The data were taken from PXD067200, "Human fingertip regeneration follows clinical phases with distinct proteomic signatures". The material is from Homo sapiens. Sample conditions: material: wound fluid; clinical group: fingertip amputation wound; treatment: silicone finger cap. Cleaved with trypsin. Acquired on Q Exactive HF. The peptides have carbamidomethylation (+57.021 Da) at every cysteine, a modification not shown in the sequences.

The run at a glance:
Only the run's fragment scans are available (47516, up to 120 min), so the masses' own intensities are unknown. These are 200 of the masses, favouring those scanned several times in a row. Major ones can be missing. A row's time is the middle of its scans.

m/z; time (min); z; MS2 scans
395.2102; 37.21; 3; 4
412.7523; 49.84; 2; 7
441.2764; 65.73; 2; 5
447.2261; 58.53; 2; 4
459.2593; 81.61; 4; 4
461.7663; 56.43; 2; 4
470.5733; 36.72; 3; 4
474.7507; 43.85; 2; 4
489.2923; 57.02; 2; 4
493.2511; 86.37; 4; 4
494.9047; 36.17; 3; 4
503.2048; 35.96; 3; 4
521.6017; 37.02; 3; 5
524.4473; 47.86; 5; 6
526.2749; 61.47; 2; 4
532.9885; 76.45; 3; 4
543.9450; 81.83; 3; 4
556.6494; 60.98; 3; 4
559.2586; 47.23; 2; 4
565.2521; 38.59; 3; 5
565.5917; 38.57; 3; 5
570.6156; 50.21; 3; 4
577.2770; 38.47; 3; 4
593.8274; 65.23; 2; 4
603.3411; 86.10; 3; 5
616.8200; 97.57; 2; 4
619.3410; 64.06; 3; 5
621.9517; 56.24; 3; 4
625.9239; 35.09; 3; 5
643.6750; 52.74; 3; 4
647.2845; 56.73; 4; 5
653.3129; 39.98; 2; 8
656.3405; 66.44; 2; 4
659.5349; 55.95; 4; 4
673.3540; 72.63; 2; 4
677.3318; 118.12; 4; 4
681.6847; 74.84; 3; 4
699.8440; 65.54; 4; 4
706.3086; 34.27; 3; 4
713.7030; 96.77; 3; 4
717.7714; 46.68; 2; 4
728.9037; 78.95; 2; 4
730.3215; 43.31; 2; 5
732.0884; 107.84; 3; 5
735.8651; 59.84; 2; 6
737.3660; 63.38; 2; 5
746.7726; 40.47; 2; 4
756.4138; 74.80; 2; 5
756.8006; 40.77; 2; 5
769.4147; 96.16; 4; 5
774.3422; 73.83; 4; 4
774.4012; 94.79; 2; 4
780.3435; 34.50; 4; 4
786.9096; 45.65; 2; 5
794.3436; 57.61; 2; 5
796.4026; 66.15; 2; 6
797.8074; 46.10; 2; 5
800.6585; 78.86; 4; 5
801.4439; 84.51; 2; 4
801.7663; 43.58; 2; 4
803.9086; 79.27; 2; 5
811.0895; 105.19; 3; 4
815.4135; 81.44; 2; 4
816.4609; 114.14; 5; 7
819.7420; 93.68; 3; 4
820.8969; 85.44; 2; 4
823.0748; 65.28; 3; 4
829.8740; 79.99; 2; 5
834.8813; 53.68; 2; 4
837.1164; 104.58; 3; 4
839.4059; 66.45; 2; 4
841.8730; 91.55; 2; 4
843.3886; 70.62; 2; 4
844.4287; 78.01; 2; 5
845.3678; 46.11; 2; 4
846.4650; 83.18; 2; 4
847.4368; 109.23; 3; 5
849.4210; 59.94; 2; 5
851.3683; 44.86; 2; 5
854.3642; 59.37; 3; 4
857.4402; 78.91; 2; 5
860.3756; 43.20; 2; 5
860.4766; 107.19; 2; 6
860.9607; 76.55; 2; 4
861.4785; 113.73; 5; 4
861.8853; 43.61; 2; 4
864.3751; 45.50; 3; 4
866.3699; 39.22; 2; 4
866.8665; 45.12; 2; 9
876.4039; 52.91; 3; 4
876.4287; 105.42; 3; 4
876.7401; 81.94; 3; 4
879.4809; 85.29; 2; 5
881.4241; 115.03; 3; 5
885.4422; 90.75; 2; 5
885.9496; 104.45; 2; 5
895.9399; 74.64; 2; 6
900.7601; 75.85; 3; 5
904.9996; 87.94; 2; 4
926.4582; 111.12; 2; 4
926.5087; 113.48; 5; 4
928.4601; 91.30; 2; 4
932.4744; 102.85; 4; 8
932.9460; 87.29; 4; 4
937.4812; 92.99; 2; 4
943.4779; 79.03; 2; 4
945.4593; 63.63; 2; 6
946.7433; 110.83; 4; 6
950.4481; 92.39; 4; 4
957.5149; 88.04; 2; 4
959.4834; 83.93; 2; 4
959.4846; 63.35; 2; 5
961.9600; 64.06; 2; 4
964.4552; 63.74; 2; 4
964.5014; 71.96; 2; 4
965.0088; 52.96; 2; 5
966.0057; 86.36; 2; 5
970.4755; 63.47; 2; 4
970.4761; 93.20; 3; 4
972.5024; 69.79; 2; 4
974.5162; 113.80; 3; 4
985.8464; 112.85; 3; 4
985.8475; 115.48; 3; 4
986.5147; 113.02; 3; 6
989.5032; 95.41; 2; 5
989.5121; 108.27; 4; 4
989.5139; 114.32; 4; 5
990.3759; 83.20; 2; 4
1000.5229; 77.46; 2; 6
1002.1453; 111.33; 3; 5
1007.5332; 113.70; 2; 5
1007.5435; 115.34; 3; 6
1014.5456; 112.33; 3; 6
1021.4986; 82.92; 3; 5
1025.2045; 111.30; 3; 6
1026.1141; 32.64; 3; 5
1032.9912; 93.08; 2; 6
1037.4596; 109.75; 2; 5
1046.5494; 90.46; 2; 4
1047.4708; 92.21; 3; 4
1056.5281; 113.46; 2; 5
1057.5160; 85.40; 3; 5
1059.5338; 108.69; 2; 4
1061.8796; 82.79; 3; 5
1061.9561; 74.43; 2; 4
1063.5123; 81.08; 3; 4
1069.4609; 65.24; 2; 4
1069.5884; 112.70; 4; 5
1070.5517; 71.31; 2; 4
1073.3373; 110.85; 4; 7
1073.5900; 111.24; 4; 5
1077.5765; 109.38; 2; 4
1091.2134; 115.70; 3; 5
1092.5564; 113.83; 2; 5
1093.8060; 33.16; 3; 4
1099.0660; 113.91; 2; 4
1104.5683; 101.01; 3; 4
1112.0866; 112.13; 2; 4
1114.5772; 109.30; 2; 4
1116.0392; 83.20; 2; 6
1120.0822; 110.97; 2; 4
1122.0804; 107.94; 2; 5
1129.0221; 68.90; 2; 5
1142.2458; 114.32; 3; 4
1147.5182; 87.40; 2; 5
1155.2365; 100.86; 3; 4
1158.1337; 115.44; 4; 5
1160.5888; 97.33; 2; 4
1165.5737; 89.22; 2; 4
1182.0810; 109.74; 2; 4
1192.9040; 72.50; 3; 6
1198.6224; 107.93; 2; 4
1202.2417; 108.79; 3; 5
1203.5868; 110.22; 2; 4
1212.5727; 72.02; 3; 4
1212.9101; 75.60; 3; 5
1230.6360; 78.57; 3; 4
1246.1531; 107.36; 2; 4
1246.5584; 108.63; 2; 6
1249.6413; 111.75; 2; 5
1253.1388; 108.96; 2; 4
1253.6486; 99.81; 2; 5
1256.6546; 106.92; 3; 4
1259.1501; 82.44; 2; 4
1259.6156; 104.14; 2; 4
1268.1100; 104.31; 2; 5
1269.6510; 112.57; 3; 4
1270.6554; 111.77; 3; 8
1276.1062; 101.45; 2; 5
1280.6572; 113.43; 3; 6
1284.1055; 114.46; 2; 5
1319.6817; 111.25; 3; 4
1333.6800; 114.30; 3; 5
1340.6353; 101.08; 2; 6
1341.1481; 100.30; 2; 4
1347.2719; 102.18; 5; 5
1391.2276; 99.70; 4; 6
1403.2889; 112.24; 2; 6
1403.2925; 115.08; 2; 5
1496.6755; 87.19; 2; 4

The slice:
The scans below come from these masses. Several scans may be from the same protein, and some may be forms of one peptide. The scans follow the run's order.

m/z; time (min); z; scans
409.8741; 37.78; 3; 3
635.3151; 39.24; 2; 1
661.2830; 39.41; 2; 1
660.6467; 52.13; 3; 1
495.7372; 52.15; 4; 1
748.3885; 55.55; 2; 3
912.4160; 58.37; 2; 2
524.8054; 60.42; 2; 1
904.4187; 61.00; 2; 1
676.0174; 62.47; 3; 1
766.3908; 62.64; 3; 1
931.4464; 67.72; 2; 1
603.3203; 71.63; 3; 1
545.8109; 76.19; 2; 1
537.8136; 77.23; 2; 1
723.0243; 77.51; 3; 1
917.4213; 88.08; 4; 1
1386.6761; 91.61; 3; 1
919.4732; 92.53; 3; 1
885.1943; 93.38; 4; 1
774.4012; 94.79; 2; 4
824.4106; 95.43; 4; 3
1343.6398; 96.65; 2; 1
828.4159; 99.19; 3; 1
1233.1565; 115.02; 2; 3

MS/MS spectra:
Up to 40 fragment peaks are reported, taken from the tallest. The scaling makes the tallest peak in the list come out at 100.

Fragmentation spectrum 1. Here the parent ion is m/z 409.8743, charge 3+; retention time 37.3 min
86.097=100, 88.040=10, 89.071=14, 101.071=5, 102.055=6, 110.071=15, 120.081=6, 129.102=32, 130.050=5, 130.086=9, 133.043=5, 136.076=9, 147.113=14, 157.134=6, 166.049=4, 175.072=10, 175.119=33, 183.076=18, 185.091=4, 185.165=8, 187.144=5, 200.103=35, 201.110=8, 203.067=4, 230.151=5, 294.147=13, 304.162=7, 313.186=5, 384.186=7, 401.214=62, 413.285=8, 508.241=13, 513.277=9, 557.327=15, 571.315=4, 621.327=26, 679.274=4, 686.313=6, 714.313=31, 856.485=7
Interpretation: DSNRPSGIPER
Match confidence: 0.99
Other contenders: n/a
From: Immunoglobulin lambda variable 3-9 (IGLV3-9, A0A075B6K5) (or a close relative)
Fragment annotation:
86.097=100 imm(L/I), 88.040=10 a1, 89.071=14 none, 101.071=5 none, 102.055=6 imm(E), 110.071=15 none, 120.081=6 none, 129.102=32 none, 130.050=5 none, 130.086=9 none, 133.043=5 none, 136.076=9 none, 147.113=14 none, 157.134=6 none, 166.049=4 none, 175.072=10 a2, 175.119=33 y1, 183.076=18 none, 185.091=4 PS internal, 185.165=8 none, 187.144=5 none, 200.103=35 none, 201.110=8 y3++, 203.067=4 b2, 230.151=5 none, 294.147=13 none, 304.162=7 y2, 313.186=5 none, 384.186=7 y3-NH3, 401.214=62 y3, 413.285=8 none, 508.241=13 none, 513.277=9 y9++, 557.327=15 none, 571.315=4 y5, 621.327=26 none, 679.274=4 none, 686.313=6 none, 714.313=31 b7, 856.485=7 none

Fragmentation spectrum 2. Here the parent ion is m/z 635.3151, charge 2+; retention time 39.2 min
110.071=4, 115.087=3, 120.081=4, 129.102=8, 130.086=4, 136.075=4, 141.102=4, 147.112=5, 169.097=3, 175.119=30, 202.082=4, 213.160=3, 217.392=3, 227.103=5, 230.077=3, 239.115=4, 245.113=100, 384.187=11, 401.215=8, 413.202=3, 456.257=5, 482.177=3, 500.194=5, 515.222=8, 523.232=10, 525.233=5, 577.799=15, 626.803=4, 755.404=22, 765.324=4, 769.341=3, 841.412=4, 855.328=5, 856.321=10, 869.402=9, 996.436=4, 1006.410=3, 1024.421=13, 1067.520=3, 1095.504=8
Interpretation: unassigned

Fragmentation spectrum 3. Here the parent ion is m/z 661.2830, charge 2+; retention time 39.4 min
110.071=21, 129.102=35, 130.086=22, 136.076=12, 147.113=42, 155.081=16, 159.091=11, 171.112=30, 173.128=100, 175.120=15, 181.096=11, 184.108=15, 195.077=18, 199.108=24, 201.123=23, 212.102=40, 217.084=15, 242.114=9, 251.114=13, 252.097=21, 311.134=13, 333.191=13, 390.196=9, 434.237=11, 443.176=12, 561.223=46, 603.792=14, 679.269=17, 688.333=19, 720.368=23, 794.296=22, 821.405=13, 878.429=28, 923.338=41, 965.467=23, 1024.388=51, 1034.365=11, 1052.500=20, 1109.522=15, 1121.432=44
Interpretation: SLPTEDCENEK
Match confidence: 0.99
Other contenders: n/a
From: Apolipoprotein F (APOF, Q13790)
Fragment annotation:
110.071=21 none, 129.102=35 y1-H2O, 130.086=22 y1-NH3, 136.076=12 none, 147.113=42 y1, 155.081=16 none, 159.091=11 none, 171.112=30 PT-CO internal, 173.128=100 a2, 175.120=15 none, 181.096=11 PT-H2O internal, 184.108=15 none, 195.077=18 none, 199.108=24 PT internal, 201.123=23 b2, 212.102=40 none, 217.084=15 none, 242.114=9 none, 251.114=13 none, 252.097=21 none, 311.134=13 none, 333.191=13 none, 390.196=9 y3, 434.237=11 none, 443.176=12 PTED internal, 561.223=46 y9++, 603.792=14 none, 679.269=17 y5, 688.333=19 none, 720.368=23 none, 794.296=22 y6, 821.405=13 none, 878.429=28 none, 923.338=41 y7, 965.467=23 none, 1024.388=51 y8, 1034.365=11 none, 1052.500=20 none, 1109.522=15 none, 1121.432=44 y9

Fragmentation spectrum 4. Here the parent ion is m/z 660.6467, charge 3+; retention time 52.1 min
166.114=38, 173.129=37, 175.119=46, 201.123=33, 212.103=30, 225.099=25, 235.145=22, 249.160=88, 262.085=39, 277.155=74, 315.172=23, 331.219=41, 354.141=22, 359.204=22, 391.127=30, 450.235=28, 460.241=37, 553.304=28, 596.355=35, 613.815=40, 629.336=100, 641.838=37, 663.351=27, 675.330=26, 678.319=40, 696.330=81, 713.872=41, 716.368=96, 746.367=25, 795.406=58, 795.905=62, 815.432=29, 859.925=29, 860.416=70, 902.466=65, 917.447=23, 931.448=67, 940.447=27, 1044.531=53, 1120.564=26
Interpretation: M(ox)NEYTVHLGSDTLGDRR
Match confidence: 0.99
Other contenders: n/a
From: Kallikrein-7 (KLK7, P49862)
Fragment annotation:
166.114=38 y2++, 173.129=37 none, 175.119=46 y1, 201.123=33 none, 212.103=30 none, 225.099=25 none, 235.145=22 none, 249.160=88 none, 262.085=39 b2, 277.155=74 none, 315.172=23 none, 331.219=41 y2, 354.141=22 none, 359.204=22 y6++, 391.127=30 b3, 450.235=28 none, 460.241=37 none, 553.304=28 none, 596.355=35 none, 613.815=40 y11++, 629.336=100 none, 641.838=37 none, 663.351=27 y12++, 675.330=26 none, 678.319=40 none, 696.330=81 none, 713.872=41 y13++, 716.368=96 none, 746.367=25 none, 795.406=58 y14++, 795.905=62 y14++ 13C, 815.432=29 none, 859.925=29 y15++, 860.416=70 none, 902.466=65 none, 917.447=23 none, 931.448=67 none, 940.447=27 b8-CH4SO, 1044.531=53 none, 1120.564=26 none

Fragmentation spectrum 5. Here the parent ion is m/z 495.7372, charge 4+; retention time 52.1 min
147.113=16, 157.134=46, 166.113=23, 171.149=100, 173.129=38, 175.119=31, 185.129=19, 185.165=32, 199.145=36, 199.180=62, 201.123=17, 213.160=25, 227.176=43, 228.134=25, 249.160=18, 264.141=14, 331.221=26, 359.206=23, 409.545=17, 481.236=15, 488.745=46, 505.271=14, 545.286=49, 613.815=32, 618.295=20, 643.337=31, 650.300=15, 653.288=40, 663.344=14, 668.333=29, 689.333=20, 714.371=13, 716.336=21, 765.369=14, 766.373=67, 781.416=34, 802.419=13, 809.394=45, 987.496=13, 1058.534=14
Same neutral mass as scan 4, in a different charge state and at about the same time. Recurring here: that scan's y1, y2, y2++, y6++, y11++ and y12++.
Interpretation: M(ox)NEYTVHLGSDTLGDRR
Match confidence: 0.90
Other contenders: n/a
From: Kallikrein-7 (KLK7, P49862)
Fragment annotation:
147.113=16 none, 157.134=46 none, 166.113=23 y2++, 171.149=100 none, 173.129=38 none, 175.119=31 y1, 185.129=19 none, 185.165=32 none, 199.145=36 none, 199.180=62 none, 201.123=17 none, 213.160=25 none, 227.176=43 none, 228.134=25 none, 249.160=18 none, 264.141=14 none, 331.221=26 y2, 359.206=23 y6++, 409.545=17 y11+++, 481.236=15 none, 488.745=46 y9++, 505.271=14 none, 545.286=49 y10++, 613.815=32 y11++, 618.295=20 none, 643.337=31 none, 650.300=15 none, 653.288=40 none, 663.344=14 y12++, 668.333=29 none, 689.333=20 none, 714.371=13 none, 716.336=21 none, 765.369=14 none, 766.373=67 none, 781.416=34 none, 802.419=13 none, 809.394=45 none, 987.496=13 none, 1058.534=14 none

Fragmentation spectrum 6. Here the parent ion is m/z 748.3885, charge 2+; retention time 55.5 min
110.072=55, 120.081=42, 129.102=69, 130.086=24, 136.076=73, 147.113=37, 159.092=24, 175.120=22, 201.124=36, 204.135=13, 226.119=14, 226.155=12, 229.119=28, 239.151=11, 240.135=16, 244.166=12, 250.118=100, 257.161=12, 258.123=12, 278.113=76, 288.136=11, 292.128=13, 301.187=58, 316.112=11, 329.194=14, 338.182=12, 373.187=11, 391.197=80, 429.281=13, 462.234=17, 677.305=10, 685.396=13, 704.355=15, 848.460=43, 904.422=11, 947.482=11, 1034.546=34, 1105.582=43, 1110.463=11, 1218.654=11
Interpretation: NYLAWYQQKPGK
Match confidence: 0.99
Other contenders: n/a
From: Immunoglobulin kappa variable 1-27 (IGKV1-27, A0A075B6S5)
Fragment annotation:
110.072=55 none, 120.081=42 none, 129.102=69 y1-H2O, 130.086=24 y1-NH3, 136.076=73 imm(Y), 147.113=37 y1, 159.092=24 imm(W), 175.120=22 none, 201.124=36 none, 204.135=13 y2, 226.119=14 none, 226.155=12 KP internal, 229.119=28 none, 239.151=11 none, 240.135=16 none, 244.166=12 none, 250.118=100 a2, 257.161=12 QK internal, 258.123=12 AW internal, 278.113=76 b2, 288.136=11 none, 292.128=13 YQ internal, 301.187=58 y3, 316.112=11 none, 329.194=14 none, 338.182=12 none, 373.187=11 b3-H2O, 391.197=80 b3, 429.281=13 y4, 462.234=17 b4, 677.305=10 none, 685.396=13 y6, 704.355=15 none, 848.460=43 y7, 904.422=11 none, 947.482=11 none, 1034.546=34 y8, 1105.582=43 y9, 1110.463=11 none, 1218.654=11 y10

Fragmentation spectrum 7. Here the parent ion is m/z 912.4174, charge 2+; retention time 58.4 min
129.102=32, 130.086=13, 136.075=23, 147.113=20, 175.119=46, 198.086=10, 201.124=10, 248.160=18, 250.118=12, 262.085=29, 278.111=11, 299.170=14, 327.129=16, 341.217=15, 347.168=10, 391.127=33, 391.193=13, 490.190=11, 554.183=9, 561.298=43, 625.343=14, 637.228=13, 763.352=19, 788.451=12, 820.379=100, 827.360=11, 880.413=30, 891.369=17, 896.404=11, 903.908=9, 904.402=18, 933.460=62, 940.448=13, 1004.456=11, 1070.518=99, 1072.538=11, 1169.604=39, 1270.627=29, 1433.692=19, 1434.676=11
Against scan 4, the neutral mass is about 156.10 Da lighter. Recurring here: that scan's b2, b3 and y1.
Interpretation: M(ox)NEYTVHLGSDTLGDR
Match confidence: 0.99
Other contenders: n/a
From: Kallikrein-7 (KLK7, P49862)
Fragment annotation:
129.102=32 none, 130.086=13 none, 136.075=23 imm(Y), 147.113=20 none, 175.119=46 y1, 198.086=10 b2-CH4SO, 201.124=10 TV internal, 248.160=18 none, 250.118=12 none, 262.085=29 b2, 278.111=11 none, 299.170=14 none, 327.129=16 b3-CH4SO, 341.217=15 none, 347.168=10 y3, 391.127=33 b3, 391.193=13 none, 490.190=11 b4-CH4SO, 554.183=9 b4, 561.298=43 y5, 625.343=14 none, 637.228=13 b5-H2O, 763.352=19 y7, 788.451=12 none, 820.379=100 y8, 827.360=11 none, 880.413=30 p-CH4SO++, 891.369=17 b7, 896.404=11 none, 903.908=9 p-NH3++, 904.402=18 p-NH3++ 13C, 933.460=62 y9, 940.448=13 b8-CH4SO, 1004.456=11 b8, 1070.518=99 y10, 1072.538=11 none, 1169.604=39 y11, 1270.627=29 y12, 1433.692=19 y13, 1434.676=11 none

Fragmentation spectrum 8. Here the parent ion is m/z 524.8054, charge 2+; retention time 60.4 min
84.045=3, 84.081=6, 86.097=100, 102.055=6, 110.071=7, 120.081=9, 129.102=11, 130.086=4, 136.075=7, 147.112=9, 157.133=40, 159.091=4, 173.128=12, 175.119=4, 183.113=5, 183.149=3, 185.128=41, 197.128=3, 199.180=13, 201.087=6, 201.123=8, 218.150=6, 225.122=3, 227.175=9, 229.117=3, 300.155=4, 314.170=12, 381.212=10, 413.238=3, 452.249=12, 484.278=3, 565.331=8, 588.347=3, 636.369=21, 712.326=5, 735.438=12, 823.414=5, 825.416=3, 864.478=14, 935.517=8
Interpretation: LAEVALAYAK
Match confidence: 0.99
Other contenders: n/a
From: Delta-aminolevulinic acid dehydratase (ALAD, P13716)
Fragment annotation:
84.045=3 imm(E-H2O), 84.081=6 imm(K-NH3), 86.097=100 imm(L/I), 102.055=6 imm(E), 110.071=7 none, 120.081=9 none, 129.102=11 y1-H2O, 130.086=4 y1-NH3, 136.075=7 imm(Y), 147.112=9 y1, 157.133=40 a2, 159.091=4 none, 173.128=12 none, 175.119=4 none, 183.113=5 none, 183.149=3 none, 185.128=41 b2, 197.128=3 none, 199.180=13 none, 201.087=6 AE internal, 201.123=8 y2-NH3, 218.150=6 y2, 225.122=3 none, 227.175=9 none, 229.117=3 EV internal, 300.155=4 AEV internal, 314.170=12 b3, 381.212=10 y3, 413.238=3 b4, 452.249=12 y4, 484.278=3 b5, 565.331=8 y5, 588.347=3 none, 636.369=21 y6, 712.326=5 none, 735.438=12 y7, 823.414=5 none, 825.416=3 none, 864.478=14 y8, 935.517=8 y9

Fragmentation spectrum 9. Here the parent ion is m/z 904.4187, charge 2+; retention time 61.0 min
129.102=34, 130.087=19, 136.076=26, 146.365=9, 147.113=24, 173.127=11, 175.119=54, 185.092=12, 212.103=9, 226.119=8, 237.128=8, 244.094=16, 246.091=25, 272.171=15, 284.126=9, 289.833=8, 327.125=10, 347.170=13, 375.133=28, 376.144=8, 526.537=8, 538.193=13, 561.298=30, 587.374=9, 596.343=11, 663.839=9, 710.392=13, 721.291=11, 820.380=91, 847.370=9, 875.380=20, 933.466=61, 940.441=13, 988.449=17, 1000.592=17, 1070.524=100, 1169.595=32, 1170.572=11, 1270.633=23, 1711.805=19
Relative to scan 7, this peptide measures about 16.00 Da lighter. The peaks in common include that scan's y1, y3, y5, y8, y9, y10, y11 and y12. Moved by the same mass: that scan's b2 to 246.091, b3 to 375.133, b4 to 538.193, b7 to 875.380, b8 to 988.449.
Interpretation: MNEYTVHLGSDTLGDR
Match confidence: 0.99
Other contenders: n/a
From: Kallikrein-7 (KLK7, P49862)
Fragment annotation:
129.102=34 none, 130.087=19 none, 136.076=26 imm(Y), 146.365=9 none, 147.113=24 none, 173.127=11 none, 175.119=54 y1, 185.092=12 none, 212.103=9 none, 226.119=8 none, 237.128=8 none, 244.094=16 NE internal, 246.091=25 b2, 272.171=15 none, 284.126=9 none, 289.833=8 none, 327.125=10 none, 347.170=13 y3, 375.133=28 b3, 376.144=8 none, 526.537=8 none, 538.193=13 b4, 561.298=30 y5, 587.374=9 none, 596.343=11 none, 663.839=9 none, 710.392=13 none, 721.291=11 b6-NH3, 820.380=91 y8, 847.370=9 none, 875.380=20 b7, 933.466=61 y9, 940.441=13 none, 988.449=17 b8, 1000.592=17 none, 1070.524=100 y10, 1169.595=32 y11, 1170.572=11 none, 1270.633=23 y12, 1711.805=19 none

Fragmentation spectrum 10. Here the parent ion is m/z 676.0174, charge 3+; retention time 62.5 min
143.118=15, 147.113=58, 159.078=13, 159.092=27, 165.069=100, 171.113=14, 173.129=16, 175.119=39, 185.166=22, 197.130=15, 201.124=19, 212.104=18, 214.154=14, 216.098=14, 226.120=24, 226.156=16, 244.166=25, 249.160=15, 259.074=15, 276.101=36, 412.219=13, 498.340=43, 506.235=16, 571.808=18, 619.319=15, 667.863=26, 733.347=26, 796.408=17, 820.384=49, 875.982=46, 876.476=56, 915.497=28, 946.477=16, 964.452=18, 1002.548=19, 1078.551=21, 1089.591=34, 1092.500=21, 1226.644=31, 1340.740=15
Interpretation: M(ox)QPQSVLHSGYFHPLLR
Match confidence: 0.90
Other contenders: n/a
From: Delta-aminolevulinic acid dehydratase (ALAD, P13716)
Fragment annotation:
143.118=15 none, 147.113=58 none, 159.078=13 none, 159.092=27 none, 165.069=100 none, 171.113=14 none, 173.129=16 none, 175.119=39 y1, 185.166=22 none, 197.130=15 none, 201.124=19 none, 212.104=18 b2-CH4SO, 214.154=14 none, 216.098=14 none, 226.120=24 none, 226.156=16 none, 244.166=25 none, 249.160=15 none, 259.074=15 b2-NH3, 276.101=36 b2, 412.219=13 PQSV internal, 498.340=43 y4, 506.235=16 none, 571.808=18 none, 619.319=15 none, 667.863=26 none, 733.347=26 none, 796.408=17 none, 820.384=49 none, 875.982=46 y15++, 876.476=56 none, 915.497=28 none, 946.477=16 none, 964.452=18 none, 1002.548=19 y8, 1078.551=21 none, 1089.591=34 y9, 1092.500=21 none, 1226.644=31 y10, 1340.740=15 none

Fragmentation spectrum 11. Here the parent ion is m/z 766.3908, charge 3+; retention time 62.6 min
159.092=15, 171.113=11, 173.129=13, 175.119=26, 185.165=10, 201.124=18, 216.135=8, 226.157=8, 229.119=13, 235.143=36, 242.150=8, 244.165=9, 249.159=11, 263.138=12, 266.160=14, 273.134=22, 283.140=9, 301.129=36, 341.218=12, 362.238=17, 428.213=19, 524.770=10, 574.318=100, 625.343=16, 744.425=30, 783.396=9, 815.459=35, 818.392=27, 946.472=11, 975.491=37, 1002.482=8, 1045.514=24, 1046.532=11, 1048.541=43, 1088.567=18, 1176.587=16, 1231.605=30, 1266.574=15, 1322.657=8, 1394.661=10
Interpretation: VYKDLLENSM(ox)LCAGIPDSKK
Match confidence: 0.90
Other contenders: n/a
From: Kallikrein-7 (KLK7, P49862)
Fragment annotation:
159.092=15 none, 171.113=11 GI internal, 173.129=13 none, 175.119=26 none, 185.165=10 none, 201.124=18 DL-CO internal, 216.135=8 SK internal, 226.157=8 none, 229.119=13 DL internal, 235.143=36 a2, 242.150=8 AGI internal, 244.165=9 none, 249.159=11 none, 263.138=12 b2, 266.160=14 none, 273.134=22 none, 283.140=9 none, 301.129=36 none, 341.218=12 none, 362.238=17 y3, 428.213=19 PDSK internal, 524.770=10 none, 574.318=100 y5, 625.343=16 none, 744.425=30 y7, 783.396=9 none, 815.459=35 y8, 818.392=27 none, 946.472=11 none, 975.491=37 y9, 1002.482=8 none, 1045.514=24 b9-NH3, 1046.532=11 none, 1048.541=43 none, 1088.567=18 y10, 1176.587=16 none, 1231.605=30 none, 1266.574=15 none, 1322.657=8 b11, 1394.661=10 none

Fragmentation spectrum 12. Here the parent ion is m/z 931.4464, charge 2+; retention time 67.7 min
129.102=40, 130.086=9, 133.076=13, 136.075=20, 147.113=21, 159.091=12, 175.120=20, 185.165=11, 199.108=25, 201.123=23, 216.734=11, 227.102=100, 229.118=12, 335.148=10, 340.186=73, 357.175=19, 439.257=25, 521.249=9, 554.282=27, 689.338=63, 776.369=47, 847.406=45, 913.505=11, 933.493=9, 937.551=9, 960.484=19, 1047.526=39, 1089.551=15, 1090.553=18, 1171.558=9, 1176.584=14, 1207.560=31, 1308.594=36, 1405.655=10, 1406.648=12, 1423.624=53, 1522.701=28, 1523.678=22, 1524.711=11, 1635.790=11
Interpretation: PEIVDTCSLASPASVCR
Match confidence: 0.99
Other contenders: n/a
From: Leukotriene A-4 hydrolase (LTA4H, P09960)
Fragment annotation:
129.102=40 none, 130.086=9 none, 133.076=13 none, 136.075=20 none, 147.113=21 none, 159.091=12 none, 175.120=20 y1, 185.165=11 none, 199.108=25 a2, 201.123=23 SL internal, 216.734=11 none, 227.102=100 b2, 229.118=12 none, 335.148=10 y2, 340.186=73 b3, 357.175=19 none, 439.257=25 b4, 521.249=9 y4, 554.282=27 b5, 689.338=63 y6, 776.369=47 y7, 847.406=45 y8, 913.505=11 none, 933.493=9 none, 937.551=9 none, 960.484=19 y9, 1047.526=39 y10, 1089.551=15 none, 1090.553=18 none, 1171.558=9 none, 1176.584=14 none, 1207.560=31 y11, 1308.594=36 y12, 1405.655=10 none, 1406.648=12 none, 1423.624=53 y13, 1522.701=28 y14, 1523.678=22 none, 1524.711=11 none, 1635.790=11 y15

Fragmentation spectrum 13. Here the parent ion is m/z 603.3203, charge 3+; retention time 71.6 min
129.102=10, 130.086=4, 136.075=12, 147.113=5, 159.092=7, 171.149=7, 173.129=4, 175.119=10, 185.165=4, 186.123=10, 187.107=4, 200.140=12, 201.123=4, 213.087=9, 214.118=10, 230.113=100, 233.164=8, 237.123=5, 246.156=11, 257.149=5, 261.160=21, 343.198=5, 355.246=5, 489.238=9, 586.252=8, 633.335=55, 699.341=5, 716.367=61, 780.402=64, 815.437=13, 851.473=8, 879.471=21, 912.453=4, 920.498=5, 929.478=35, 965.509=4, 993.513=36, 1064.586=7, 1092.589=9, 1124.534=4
Interpretation: not identified

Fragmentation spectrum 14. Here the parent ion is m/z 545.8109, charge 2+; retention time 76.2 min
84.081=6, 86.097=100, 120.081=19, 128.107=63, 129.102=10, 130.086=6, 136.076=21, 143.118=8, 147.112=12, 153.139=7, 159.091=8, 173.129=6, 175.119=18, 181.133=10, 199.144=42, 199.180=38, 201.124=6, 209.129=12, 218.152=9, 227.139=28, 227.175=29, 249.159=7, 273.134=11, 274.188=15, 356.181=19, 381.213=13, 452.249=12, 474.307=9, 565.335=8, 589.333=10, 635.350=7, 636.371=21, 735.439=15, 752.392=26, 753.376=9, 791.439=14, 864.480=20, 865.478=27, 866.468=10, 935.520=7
Relative to scan 8, this peptide measures about 42.01 Da heavier. Recurring here: that scan's y2, y3, y4, y5, y6, y7, y8 and y9. Shifted by that mass: scan 8's b2 to 227.139, b3 to 356.181.
Interpretation: (ac)-LAEVALAYAK
Match confidence: 0.85
Other contenders: n/a
From: Delta-aminolevulinic acid dehydratase (ALAD, P13716)
Fragment annotation:
84.081=6 imm(K-NH3), 86.097=100 imm(L/I), 120.081=19 none, 128.107=63 a1, 129.102=10 y1-H2O, 130.086=6 y1-NH3, 136.076=21 imm(Y), 143.118=8 none, 147.112=12 y1, 153.139=7 none, 159.091=8 none, 173.129=6 none, 175.119=18 none, 181.133=10 none, 199.144=42 a2, 199.180=38 none, 201.124=6 y2-NH3, 209.129=12 b2-H2O, 218.152=9 y2, 227.139=28 b2, 227.175=29 none, 249.159=7 none, 273.134=11 none, 274.188=15 none, 356.181=19 b3, 381.213=13 y3, 452.249=12 y4, 474.307=9 none, 565.335=8 y5, 589.333=10 none, 635.350=7 none, 636.371=21 y6, 735.439=15 y7, 752.392=26 none, 753.376=9 none, 791.439=14 none, 864.480=20 y8, 865.478=27 none, 866.468=10 none, 935.520=7 y9

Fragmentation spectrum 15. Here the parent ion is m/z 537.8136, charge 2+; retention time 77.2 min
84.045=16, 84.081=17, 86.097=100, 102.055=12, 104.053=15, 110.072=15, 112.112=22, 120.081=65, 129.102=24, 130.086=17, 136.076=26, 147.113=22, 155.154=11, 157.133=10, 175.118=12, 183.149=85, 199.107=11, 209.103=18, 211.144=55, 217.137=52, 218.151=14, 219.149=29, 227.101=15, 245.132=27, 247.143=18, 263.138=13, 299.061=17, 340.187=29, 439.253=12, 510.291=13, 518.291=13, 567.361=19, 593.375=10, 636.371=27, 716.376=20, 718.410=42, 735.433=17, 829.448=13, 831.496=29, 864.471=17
Against scan 8, this peptide measures about 26.02 Da heavier. Shared peaks include that scan's y1, y2, y6, y7 and y8. Moved by the same mass: scan 8's b2 to 211.144, b3 to 340.187, b4 to 439.253, b5 to 510.291.
Interpretation: (+26)-LAEVALAYAK
Match confidence: 0.85
Other contenders: n/a
From: Delta-aminolevulinic acid dehydratase (ALAD, P13716)
Fragment annotation:
84.045=16 imm(E-H2O), 84.081=17 imm(K-NH3), 86.097=100 imm(L/I), 102.055=12 imm(E), 104.053=15 none, 110.072=15 none, 112.112=22 a1, 120.081=65 none, 129.102=24 y1-H2O, 130.086=17 y1-NH3, 136.076=26 imm(Y), 147.113=22 y1, 155.154=11 none, 157.133=10 none, 175.118=12 none, 183.149=85 a2, 199.107=11 none, 209.103=18 none, 211.144=55 b2, 217.137=52 none, 218.151=14 y2, 219.149=29 none, 227.101=15 none, 245.132=27 none, 247.143=18 none, 263.138=13 none, 299.061=17 none, 340.187=29 b3, 439.253=12 b4, 510.291=13 b5, 518.291=13 none, 567.361=19 none, 593.375=10 none, 636.371=27 y6, 716.376=20 none, 718.410=42 y7-NH3, 735.433=17 y7, 829.448=13 none, 831.496=29 none, 864.471=17 y8

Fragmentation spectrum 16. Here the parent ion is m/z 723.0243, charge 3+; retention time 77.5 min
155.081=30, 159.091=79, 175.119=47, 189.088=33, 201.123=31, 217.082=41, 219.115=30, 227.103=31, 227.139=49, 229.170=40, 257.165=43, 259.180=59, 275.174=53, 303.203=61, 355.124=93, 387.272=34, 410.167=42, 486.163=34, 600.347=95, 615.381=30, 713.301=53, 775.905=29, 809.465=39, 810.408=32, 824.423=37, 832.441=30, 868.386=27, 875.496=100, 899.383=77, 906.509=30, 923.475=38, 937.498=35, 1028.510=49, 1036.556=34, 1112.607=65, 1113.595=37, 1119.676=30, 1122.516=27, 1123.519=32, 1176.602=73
Interpretation: EGADMLM(ox)VKPGM(ox)PYLDIVR
Match confidence: 0.90
Other contenders: n/a
From: Delta-aminolevulinic acid dehydratase (ALAD, P13716)
Fragment annotation:
155.081=30 none, 159.091=79 none, 175.119=47 y1, 189.088=33 none, 201.123=31 none, 217.082=41 none, 219.115=30 none, 227.103=31 none, 227.139=49 none, 229.170=40 none, 257.165=43 y2-NH3, 259.180=59 none, 275.174=53 none, 303.203=61 none, 355.124=93 b4-H2O, 387.272=34 y3, 410.167=42 none, 486.163=34 b5-H2O, 600.347=95 none, 615.381=30 y5, 713.301=53 none, 775.905=29 y13++, 809.465=39 none, 810.408=32 none, 824.423=37 none, 832.441=30 y14++, 868.386=27 none, 875.496=100 y7, 899.383=77 none, 906.509=30 none, 923.475=38 none, 937.498=35 none, 1028.510=49 none, 1036.556=34 none, 1112.607=65 y10-CH4SO, 1113.595=37 none, 1119.676=30 none, 1122.516=27 none, 1123.519=32 none, 1176.602=73 y10

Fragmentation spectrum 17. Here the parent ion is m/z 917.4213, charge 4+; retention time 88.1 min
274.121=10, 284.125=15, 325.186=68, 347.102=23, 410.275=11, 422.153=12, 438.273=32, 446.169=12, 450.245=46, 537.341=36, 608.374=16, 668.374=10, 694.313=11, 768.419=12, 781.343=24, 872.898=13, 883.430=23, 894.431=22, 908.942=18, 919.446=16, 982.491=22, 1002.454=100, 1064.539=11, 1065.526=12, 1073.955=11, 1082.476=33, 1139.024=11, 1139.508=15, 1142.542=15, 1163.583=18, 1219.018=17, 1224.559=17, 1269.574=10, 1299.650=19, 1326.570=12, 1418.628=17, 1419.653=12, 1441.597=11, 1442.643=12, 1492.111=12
Interpretation: TFPNLLVACDVCLCPYTSHGHCGLLSEN(deam)GAFR
Match confidence: 0.90
Other contenders: n/a
From: Delta-aminolevulinic acid dehydratase (ALAD, P13716)
Fragment annotation:
274.121=10 CL internal, 284.125=15 none, 325.186=68 PNL internal, 347.102=23 ACD internal, 410.275=11 none, 422.153=12 none, 438.273=32 none, 446.169=12 VACD internal, 450.245=46 y4, 537.341=36 PNLLV internal, 608.374=16 PNLLVA internal, 668.374=10 b6-H2O, 694.313=11 y6, 768.419=12 b7-NH3, 781.343=24 y7, 872.898=13 none, 883.430=23 none, 894.431=22 y8, 908.942=18 none, 919.446=16 none, 982.491=22 none, 1002.454=100 y18++, 1064.539=11 y10, 1065.526=12 none, 1073.955=11 y19-NH3++, 1082.476=33 y19++, 1139.024=11 y20++, 1139.508=15 none, 1142.542=15 none, 1163.583=18 none, 1219.018=17 y21++, 1224.559=17 y11, 1269.574=10 none, 1299.650=19 none, 1326.570=12 none, 1418.628=17 y13, 1419.653=12 none, 1441.597=11 y25++, 1442.643=12 none, 1492.111=12 none

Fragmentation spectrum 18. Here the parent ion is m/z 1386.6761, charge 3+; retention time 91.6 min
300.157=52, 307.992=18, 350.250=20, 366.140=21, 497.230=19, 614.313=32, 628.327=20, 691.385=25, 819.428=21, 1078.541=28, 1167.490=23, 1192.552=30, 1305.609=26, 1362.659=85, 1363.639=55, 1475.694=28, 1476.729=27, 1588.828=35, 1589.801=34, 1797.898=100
Interpretation: IADISQVYTQNAEM(ox)RPLGCCMILIGIDEEQGPQVYK as its M+2 isotope
Match confidence: 0.35
Other contenders: IADISQVYTQNAEMRPLGCCM(ox)ILIGIDEEQGPQVYK as its M+2 isotope [0.20]
From: Proteasome subunit alpha type-6 (PSMA6, P60900), if the peptide is right
Fragment annotation for the first candidate:
300.157=52 b3, 307.992=18 none, 350.250=20 none, 366.140=21 none, 497.230=19 none, 614.313=32 none, 628.327=20 b6, 691.385=25 y6, 819.428=21 y7, 1078.541=28 none, 1167.490=23 none, 1192.552=30 y10, 1305.609=26 y11, 1362.659=85 y12, 1363.639=55 none, 1475.694=28 none, 1476.729=27 none, 1588.828=35 y14, 1589.801=34 none, 1797.898=100 none

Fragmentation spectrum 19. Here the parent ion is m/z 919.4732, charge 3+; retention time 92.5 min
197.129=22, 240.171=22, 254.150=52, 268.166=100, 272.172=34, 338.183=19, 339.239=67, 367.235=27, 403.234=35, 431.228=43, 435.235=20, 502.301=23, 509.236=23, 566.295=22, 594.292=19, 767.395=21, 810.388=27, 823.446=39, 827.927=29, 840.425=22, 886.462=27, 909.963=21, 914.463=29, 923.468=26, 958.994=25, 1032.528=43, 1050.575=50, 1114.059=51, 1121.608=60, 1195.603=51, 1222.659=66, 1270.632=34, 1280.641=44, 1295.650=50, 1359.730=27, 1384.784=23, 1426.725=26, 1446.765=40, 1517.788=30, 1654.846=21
Interpretation: VPGLYYFVYHASHTANLCVLLYR
Match confidence: 0.99
Other contenders: n/a
From: Complement C1q subcomponent subunit C (C1QC, P02747)
Fragment annotation:
197.129=22 b2, 240.171=22 none, 254.150=52 b3, 268.166=100 PGL internal, 272.172=34 none, 338.183=19 y2, 339.239=67 a4, 367.235=27 b4, 403.234=35 none, 431.228=43 PGLY internal, 435.235=20 none, 502.301=23 none, 509.236=23 none, 566.295=22 none, 594.292=19 PGLYY internal, 767.395=21 none, 810.388=27 none, 823.446=39 y6, 827.927=29 y14++, 840.425=22 b7, 886.462=27 none, 909.963=21 none, 914.463=29 none, 923.468=26 none, 958.994=25 y16++, 1032.528=43 y17++, 1050.575=50 y8, 1114.059=51 y18++, 1121.608=60 y9, 1195.603=51 y19++, 1222.659=66 y10, 1270.632=34 none, 1280.641=44 y21++, 1295.650=50 none, 1359.730=27 y11, 1384.784=23 none, 1426.725=26 none, 1446.765=40 y12, 1517.788=30 y13, 1654.846=21 y14
Another precursor seems to contribute: ALVEGVDQLFTDYQIK, 2+, precursor 919.98. Ions: y6 (767.395); y7 (914.463); y10 (1270.632); y12 (1426.725)

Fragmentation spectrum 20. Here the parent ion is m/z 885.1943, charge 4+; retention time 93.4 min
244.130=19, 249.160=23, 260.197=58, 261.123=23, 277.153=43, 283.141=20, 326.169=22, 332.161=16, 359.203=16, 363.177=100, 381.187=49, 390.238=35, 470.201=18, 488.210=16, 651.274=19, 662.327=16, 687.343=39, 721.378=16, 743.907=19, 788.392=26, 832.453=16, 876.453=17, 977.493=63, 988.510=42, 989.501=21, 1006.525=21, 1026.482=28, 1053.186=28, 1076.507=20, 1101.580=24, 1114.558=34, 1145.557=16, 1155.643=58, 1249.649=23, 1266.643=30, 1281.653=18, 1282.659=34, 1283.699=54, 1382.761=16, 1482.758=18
Interpretation: DKHPDLPLAVYHVSGEFAM(ox)LWHGAQAGAFDLK as its M+1 isotope
Match confidence: 0.75
Other contenders: DKHPDLPLAVYHVSGEFAMLW(ox)HGAQAGAFDLK as its M+1 isotope [0.15]
From: Delta-aminolevulinic acid dehydratase (ALAD, P13716)
Fragment annotation for the first candidate:
244.130=19 b2, 249.160=23 none, 260.197=58 y2, 261.123=23 none, 277.153=43 none, 283.141=20 none, 326.169=22 PDL internal, 332.161=16 AM(ox)L internal, 359.203=16 none, 363.177=100 b3-H2O, 381.187=49 b3, 390.238=35 none, 470.201=18 none, 488.210=16 none, 651.274=19 none, 662.327=16 none, 687.343=39 none, 721.378=16 y7, 743.907=19 none, 788.392=26 none, 832.453=16 none, 876.453=17 none, 977.493=63 y10, 988.510=42 none, 989.501=21 none, 1006.525=21 none, 1026.482=28 y19++, 1053.186=28 none, 1076.507=20 none, 1101.580=24 none, 1114.558=34 y11, 1145.557=16 none, 1155.643=58 none, 1249.649=23 b11, 1266.643=30 none, 1281.653=18 none, 1282.659=34 none, 1283.699=54 none, 1382.761=16 none, 1482.758=18 none

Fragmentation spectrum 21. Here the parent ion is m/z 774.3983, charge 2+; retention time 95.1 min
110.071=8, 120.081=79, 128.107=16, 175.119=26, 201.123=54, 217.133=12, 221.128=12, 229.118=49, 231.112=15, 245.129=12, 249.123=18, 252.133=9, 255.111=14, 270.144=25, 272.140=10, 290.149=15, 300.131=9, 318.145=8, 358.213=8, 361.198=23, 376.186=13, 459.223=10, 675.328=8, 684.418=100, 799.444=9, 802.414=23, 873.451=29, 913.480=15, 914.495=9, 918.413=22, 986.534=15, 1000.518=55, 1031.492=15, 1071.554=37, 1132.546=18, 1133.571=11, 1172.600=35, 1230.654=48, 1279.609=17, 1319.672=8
Interpretation: DLFTASNDPLLWR
Match confidence: 0.99
Other contenders: n/a
From: F-box only protein 7 (FBXO7, Q9Y3I1)
Fragment annotation:
110.071=8 none, 120.081=79 imm(F), 128.107=16 none, 175.119=26 y1, 201.123=54 a2, 217.133=12 none, 221.128=12 FT-CO internal, 229.118=49 b2, 231.112=15 FT-H2O internal, 245.129=12 none, 249.123=18 FT internal, 252.133=9 none, 255.111=14 none, 270.144=25 none, 272.140=10 none, 290.149=15 none, 300.131=9 none, 318.145=8 none, 358.213=8 none, 361.198=23 y2, 376.186=13 b3, 459.223=10 b4-H2O, 675.328=8 none, 684.418=100 y5, 799.444=9 y6, 802.414=23 none, 873.451=29 none, 913.480=15 y7, 914.495=9 none, 918.413=22 none, 986.534=15 none, 1000.518=55 y8, 1031.492=15 none, 1071.554=37 y9, 1132.546=18 none, 1133.571=11 none, 1172.600=35 y10, 1230.654=48 none, 1279.609=17 none, 1319.672=8 y11

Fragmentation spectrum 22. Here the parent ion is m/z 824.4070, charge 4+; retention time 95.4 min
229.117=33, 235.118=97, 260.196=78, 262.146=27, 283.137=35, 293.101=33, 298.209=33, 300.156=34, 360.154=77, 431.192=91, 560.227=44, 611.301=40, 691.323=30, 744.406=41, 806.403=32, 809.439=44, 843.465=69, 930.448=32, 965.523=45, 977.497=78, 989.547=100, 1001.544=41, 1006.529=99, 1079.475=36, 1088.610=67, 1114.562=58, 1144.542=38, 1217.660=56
Interpretation: HPDLPLAVYHVSGEFAM(ox)LWHGAQAGAFDLK as its M+1 isotope
Match confidence: 0.50
Other contenders: HPDLPLAVYHVSGEFAMLW(ox)HGAQAGAFDLK as its M+1 isotope [0.05]
From: Delta-aminolevulinic acid dehydratase (ALAD, P13716), if the peptide is right
Fragment annotation for the first candidate:
229.117=33 none, 235.118=97 b2, 260.196=78 y2, 262.146=27 none, 283.137=35 none, 293.101=33 none, 298.209=33 none, 300.156=34 none, 360.154=77 none, 431.192=91 none, 560.227=44 none, 611.301=40 none, 691.323=30 none, 744.406=41 b7, 806.403=32 none, 809.439=44 none, 843.465=69 b8, 930.448=32 none, 965.523=45 none, 977.497=78 y10, 989.547=100 none, 1001.544=41 none, 1006.529=99 b9, 1079.475=36 none, 1088.610=67 none, 1114.562=58 y11, 1144.542=38 y21++, 1217.660=56 none

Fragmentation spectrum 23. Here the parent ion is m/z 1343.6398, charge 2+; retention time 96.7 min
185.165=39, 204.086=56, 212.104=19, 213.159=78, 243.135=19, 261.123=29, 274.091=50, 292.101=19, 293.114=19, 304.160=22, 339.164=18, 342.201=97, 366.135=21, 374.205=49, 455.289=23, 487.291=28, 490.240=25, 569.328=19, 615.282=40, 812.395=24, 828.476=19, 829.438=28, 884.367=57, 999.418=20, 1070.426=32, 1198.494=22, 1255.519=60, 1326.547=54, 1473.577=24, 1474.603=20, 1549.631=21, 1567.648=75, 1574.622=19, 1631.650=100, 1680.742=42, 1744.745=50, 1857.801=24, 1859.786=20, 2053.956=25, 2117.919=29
Interpretation: VIEINPYLLGTM(ox)AGGAADCSFWER
Match confidence: 0.99
Other contenders: n/a
From: Proteasome subunit beta type-5 (PSMB5, P28074)
Fragment annotation:
185.165=39 a2, 204.086=56 none, 212.104=19 NP internal, 213.159=78 b2, 243.135=19 none, 261.123=29 PY internal, 274.091=50 none, 292.101=19 none, 293.114=19 none, 304.160=22 y2, 339.164=18 none, 342.201=97 b3, 366.135=21 none, 374.205=49 PYL internal, 455.289=23 b4, 487.291=28 PYLL internal, 490.240=25 y3, 569.328=19 b5, 615.282=40 none, 812.395=24 none, 828.476=19 none, 829.438=28 b7, 884.367=57 y6, 999.418=20 y7, 1070.426=32 y8, 1198.494=22 y10, 1255.519=60 y11, 1326.547=54 y12, 1473.577=24 y13, 1474.603=20 none, 1549.631=21 none, 1567.648=75 y15-CH4SO, 1574.622=19 y14, 1631.650=100 y15, 1680.742=42 y16-CH4SO, 1744.745=50 y16, 1857.801=24 y17, 1859.786=20 none, 2053.956=25 none, 2117.919=29 y19

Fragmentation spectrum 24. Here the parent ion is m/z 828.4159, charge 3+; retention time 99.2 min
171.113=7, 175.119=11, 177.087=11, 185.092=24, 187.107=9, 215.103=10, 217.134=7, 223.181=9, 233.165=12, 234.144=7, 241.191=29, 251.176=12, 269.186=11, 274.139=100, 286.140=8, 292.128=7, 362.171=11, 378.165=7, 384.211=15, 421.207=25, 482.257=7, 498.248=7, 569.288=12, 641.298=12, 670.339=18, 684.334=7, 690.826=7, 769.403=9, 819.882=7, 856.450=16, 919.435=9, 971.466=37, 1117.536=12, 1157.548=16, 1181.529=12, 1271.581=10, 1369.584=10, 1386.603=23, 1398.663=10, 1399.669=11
Interpretation: (+26)-KGHIYQGSEADSVFSGFLIFPSA
Match confidence: 0.30
Other contenders: n/a
From: Complement C1q subcomponent subunit A (C1QA, P02745), if the peptide is right
Fragment annotation:
171.113=7 none, 175.119=11 none, 177.087=11 y2, 185.092=24 none, 187.107=9 none, 215.103=10 none, 217.134=7 none, 223.181=9 none, 233.165=12 none, 234.144=7 none, 241.191=29 none, 251.176=12 none, 269.186=11 none, 274.139=100 y3, 286.140=8 none, 292.128=7 FSG internal, 362.171=11 none, 378.165=7 none, 384.211=15 none, 421.207=25 y4, 482.257=7 none, 498.248=7 none, 569.288=12 none, 641.298=12 b12-H2O++, 670.339=18 none, 684.334=7 none, 690.826=7 b13-H2O++, 769.403=9 none, 819.882=7 none, 856.450=16 none, 919.435=9 none, 971.466=37 none, 1117.536=12 none, 1157.548=16 none, 1181.529=12 none, 1271.581=10 none, 1369.584=10 none, 1386.603=23 none, 1398.663=10 b13, 1399.669=11 b13 13C

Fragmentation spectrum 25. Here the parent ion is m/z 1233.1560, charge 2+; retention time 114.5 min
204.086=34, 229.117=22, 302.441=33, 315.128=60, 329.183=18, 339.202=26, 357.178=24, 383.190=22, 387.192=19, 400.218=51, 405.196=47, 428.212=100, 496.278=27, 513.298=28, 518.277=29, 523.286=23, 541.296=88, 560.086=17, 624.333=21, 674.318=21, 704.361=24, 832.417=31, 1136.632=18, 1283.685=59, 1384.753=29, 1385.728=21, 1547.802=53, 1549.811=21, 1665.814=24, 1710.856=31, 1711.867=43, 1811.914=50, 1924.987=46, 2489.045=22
Interpretation: AGADIIITYYTPQLLQWLKEE
Match confidence: 0.99
Other contenders: n/a
From: Delta-aminolevulinic acid dehydratase (ALAD, P13716)
Fragment annotation:
204.086=34 none, 229.117=22 DI internal, 302.441=33 none, 315.128=60 b4, 329.183=18 none, 339.202=26 PQL internal, 357.178=24 GADI internal, 383.190=22 none, 387.192=19 none, 400.218=51 a5, 405.196=47 y3, 428.212=100 b5, 496.278=27 none, 513.298=28 a6, 518.277=29 y4, 523.286=23 b6-H2O, 541.296=88 b6, 560.086=17 none, 624.333=21 none, 674.318=21 none, 704.361=24 y5, 832.417=31 y6, 1136.632=18 none, 1283.685=59 y10, 1384.753=29 y11, 1385.728=21 none, 1547.802=53 y12, 1549.811=21 none, 1665.814=24 none, 1710.856=31 y13, 1711.867=43 y13 13C, 1811.914=50 y14, 1924.987=46 y15, 2489.045=22 none

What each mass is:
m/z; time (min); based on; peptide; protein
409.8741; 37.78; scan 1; DSNRPSGIPER; IGLV3-9 (or a close relative)
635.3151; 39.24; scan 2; not assigned; -
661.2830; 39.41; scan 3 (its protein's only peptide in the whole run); SLPTEDCENEK; APOF (rests on one peptide)
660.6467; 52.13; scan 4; M(ox)NEYTVHLGSDTLGDRR; KLK7
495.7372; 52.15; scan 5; M(ox)NEYTVHLGSDTLGDRR; KLK7
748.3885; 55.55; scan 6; NYLAWYQQKPGK; IGKV1-27
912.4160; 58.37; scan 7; M(ox)NEYTVHLGSDTLGDR; KLK7
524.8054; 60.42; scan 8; LAEVALAYAK; ALAD
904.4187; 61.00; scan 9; MNEYTVHLGSDTLGDR; KLK7
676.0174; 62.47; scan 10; M(ox)QPQSVLHSGYFHPLLR; ALAD
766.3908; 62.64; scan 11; VYKDLLENSM(ox)LCAGIPDSKK; KLK7
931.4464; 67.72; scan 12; PEIVDTCSLASPASVCR; LTA4H
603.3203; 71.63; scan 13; not assigned; -
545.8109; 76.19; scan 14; (ac)-LAEVALAYAK; ALAD
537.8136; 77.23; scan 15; (+26)-LAEVALAYAK; ALAD
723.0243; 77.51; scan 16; EGADMLM(ox)VKPGM(ox)PYLDIVR; ALAD
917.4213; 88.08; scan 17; TFPNLLVACDVCLCPYTSHGHCGLLSEN(deam)GAFR; ALAD
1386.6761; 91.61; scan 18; IADISQVYTQNAEM(ox)RPLGCCMILIGIDEEQGPQVYK as its M+2 isotope (only a guess); PSMA6, if the peptide is right
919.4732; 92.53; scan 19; VPGLYYFVYHASHTANLCVLLYR; C1QC
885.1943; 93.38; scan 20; DKHPDLPLAVYHVSGEFAM(ox)LWHGAQAGAFDLK as its M+1 isotope (site uncertain); ALAD
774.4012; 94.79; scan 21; DLFTASNDPLLWR; FBXO7
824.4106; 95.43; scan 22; HPDLPLAVYHVSGEFAM(ox)LWHGAQAGAFDLK as its M+1 isotope (uncertain); ALAD, if the peptide is right
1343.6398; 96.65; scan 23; VIEINPYLLGTM(ox)AGGAADCSFWER; PSMB5
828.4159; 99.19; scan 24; (+26)-KGHIYQGSEADSVFSGFLIFPSA (only a guess); C1QA, if the peptide is right
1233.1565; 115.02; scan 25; AGADIIITYYTPQLLQWLKEE; ALAD

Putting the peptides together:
- Scans 4, 5, 7, 9 and 11: 3 peptides of Kallikrein-7 (KLK7, P49862). These scans cover residues 73-89 and 179-198 of its 253 residues.
- Scans 8, 10, 14, 15, 16, 17, 20 and 25: 6 peptides of Delta-aminolevulinic acid dehydratase (ALAD, P13716). These scans cover residues 1-17, 111-142, 150-159, 244-262, 266-297 and 310-330 of its 330 residues. Scan 22 may belong here too.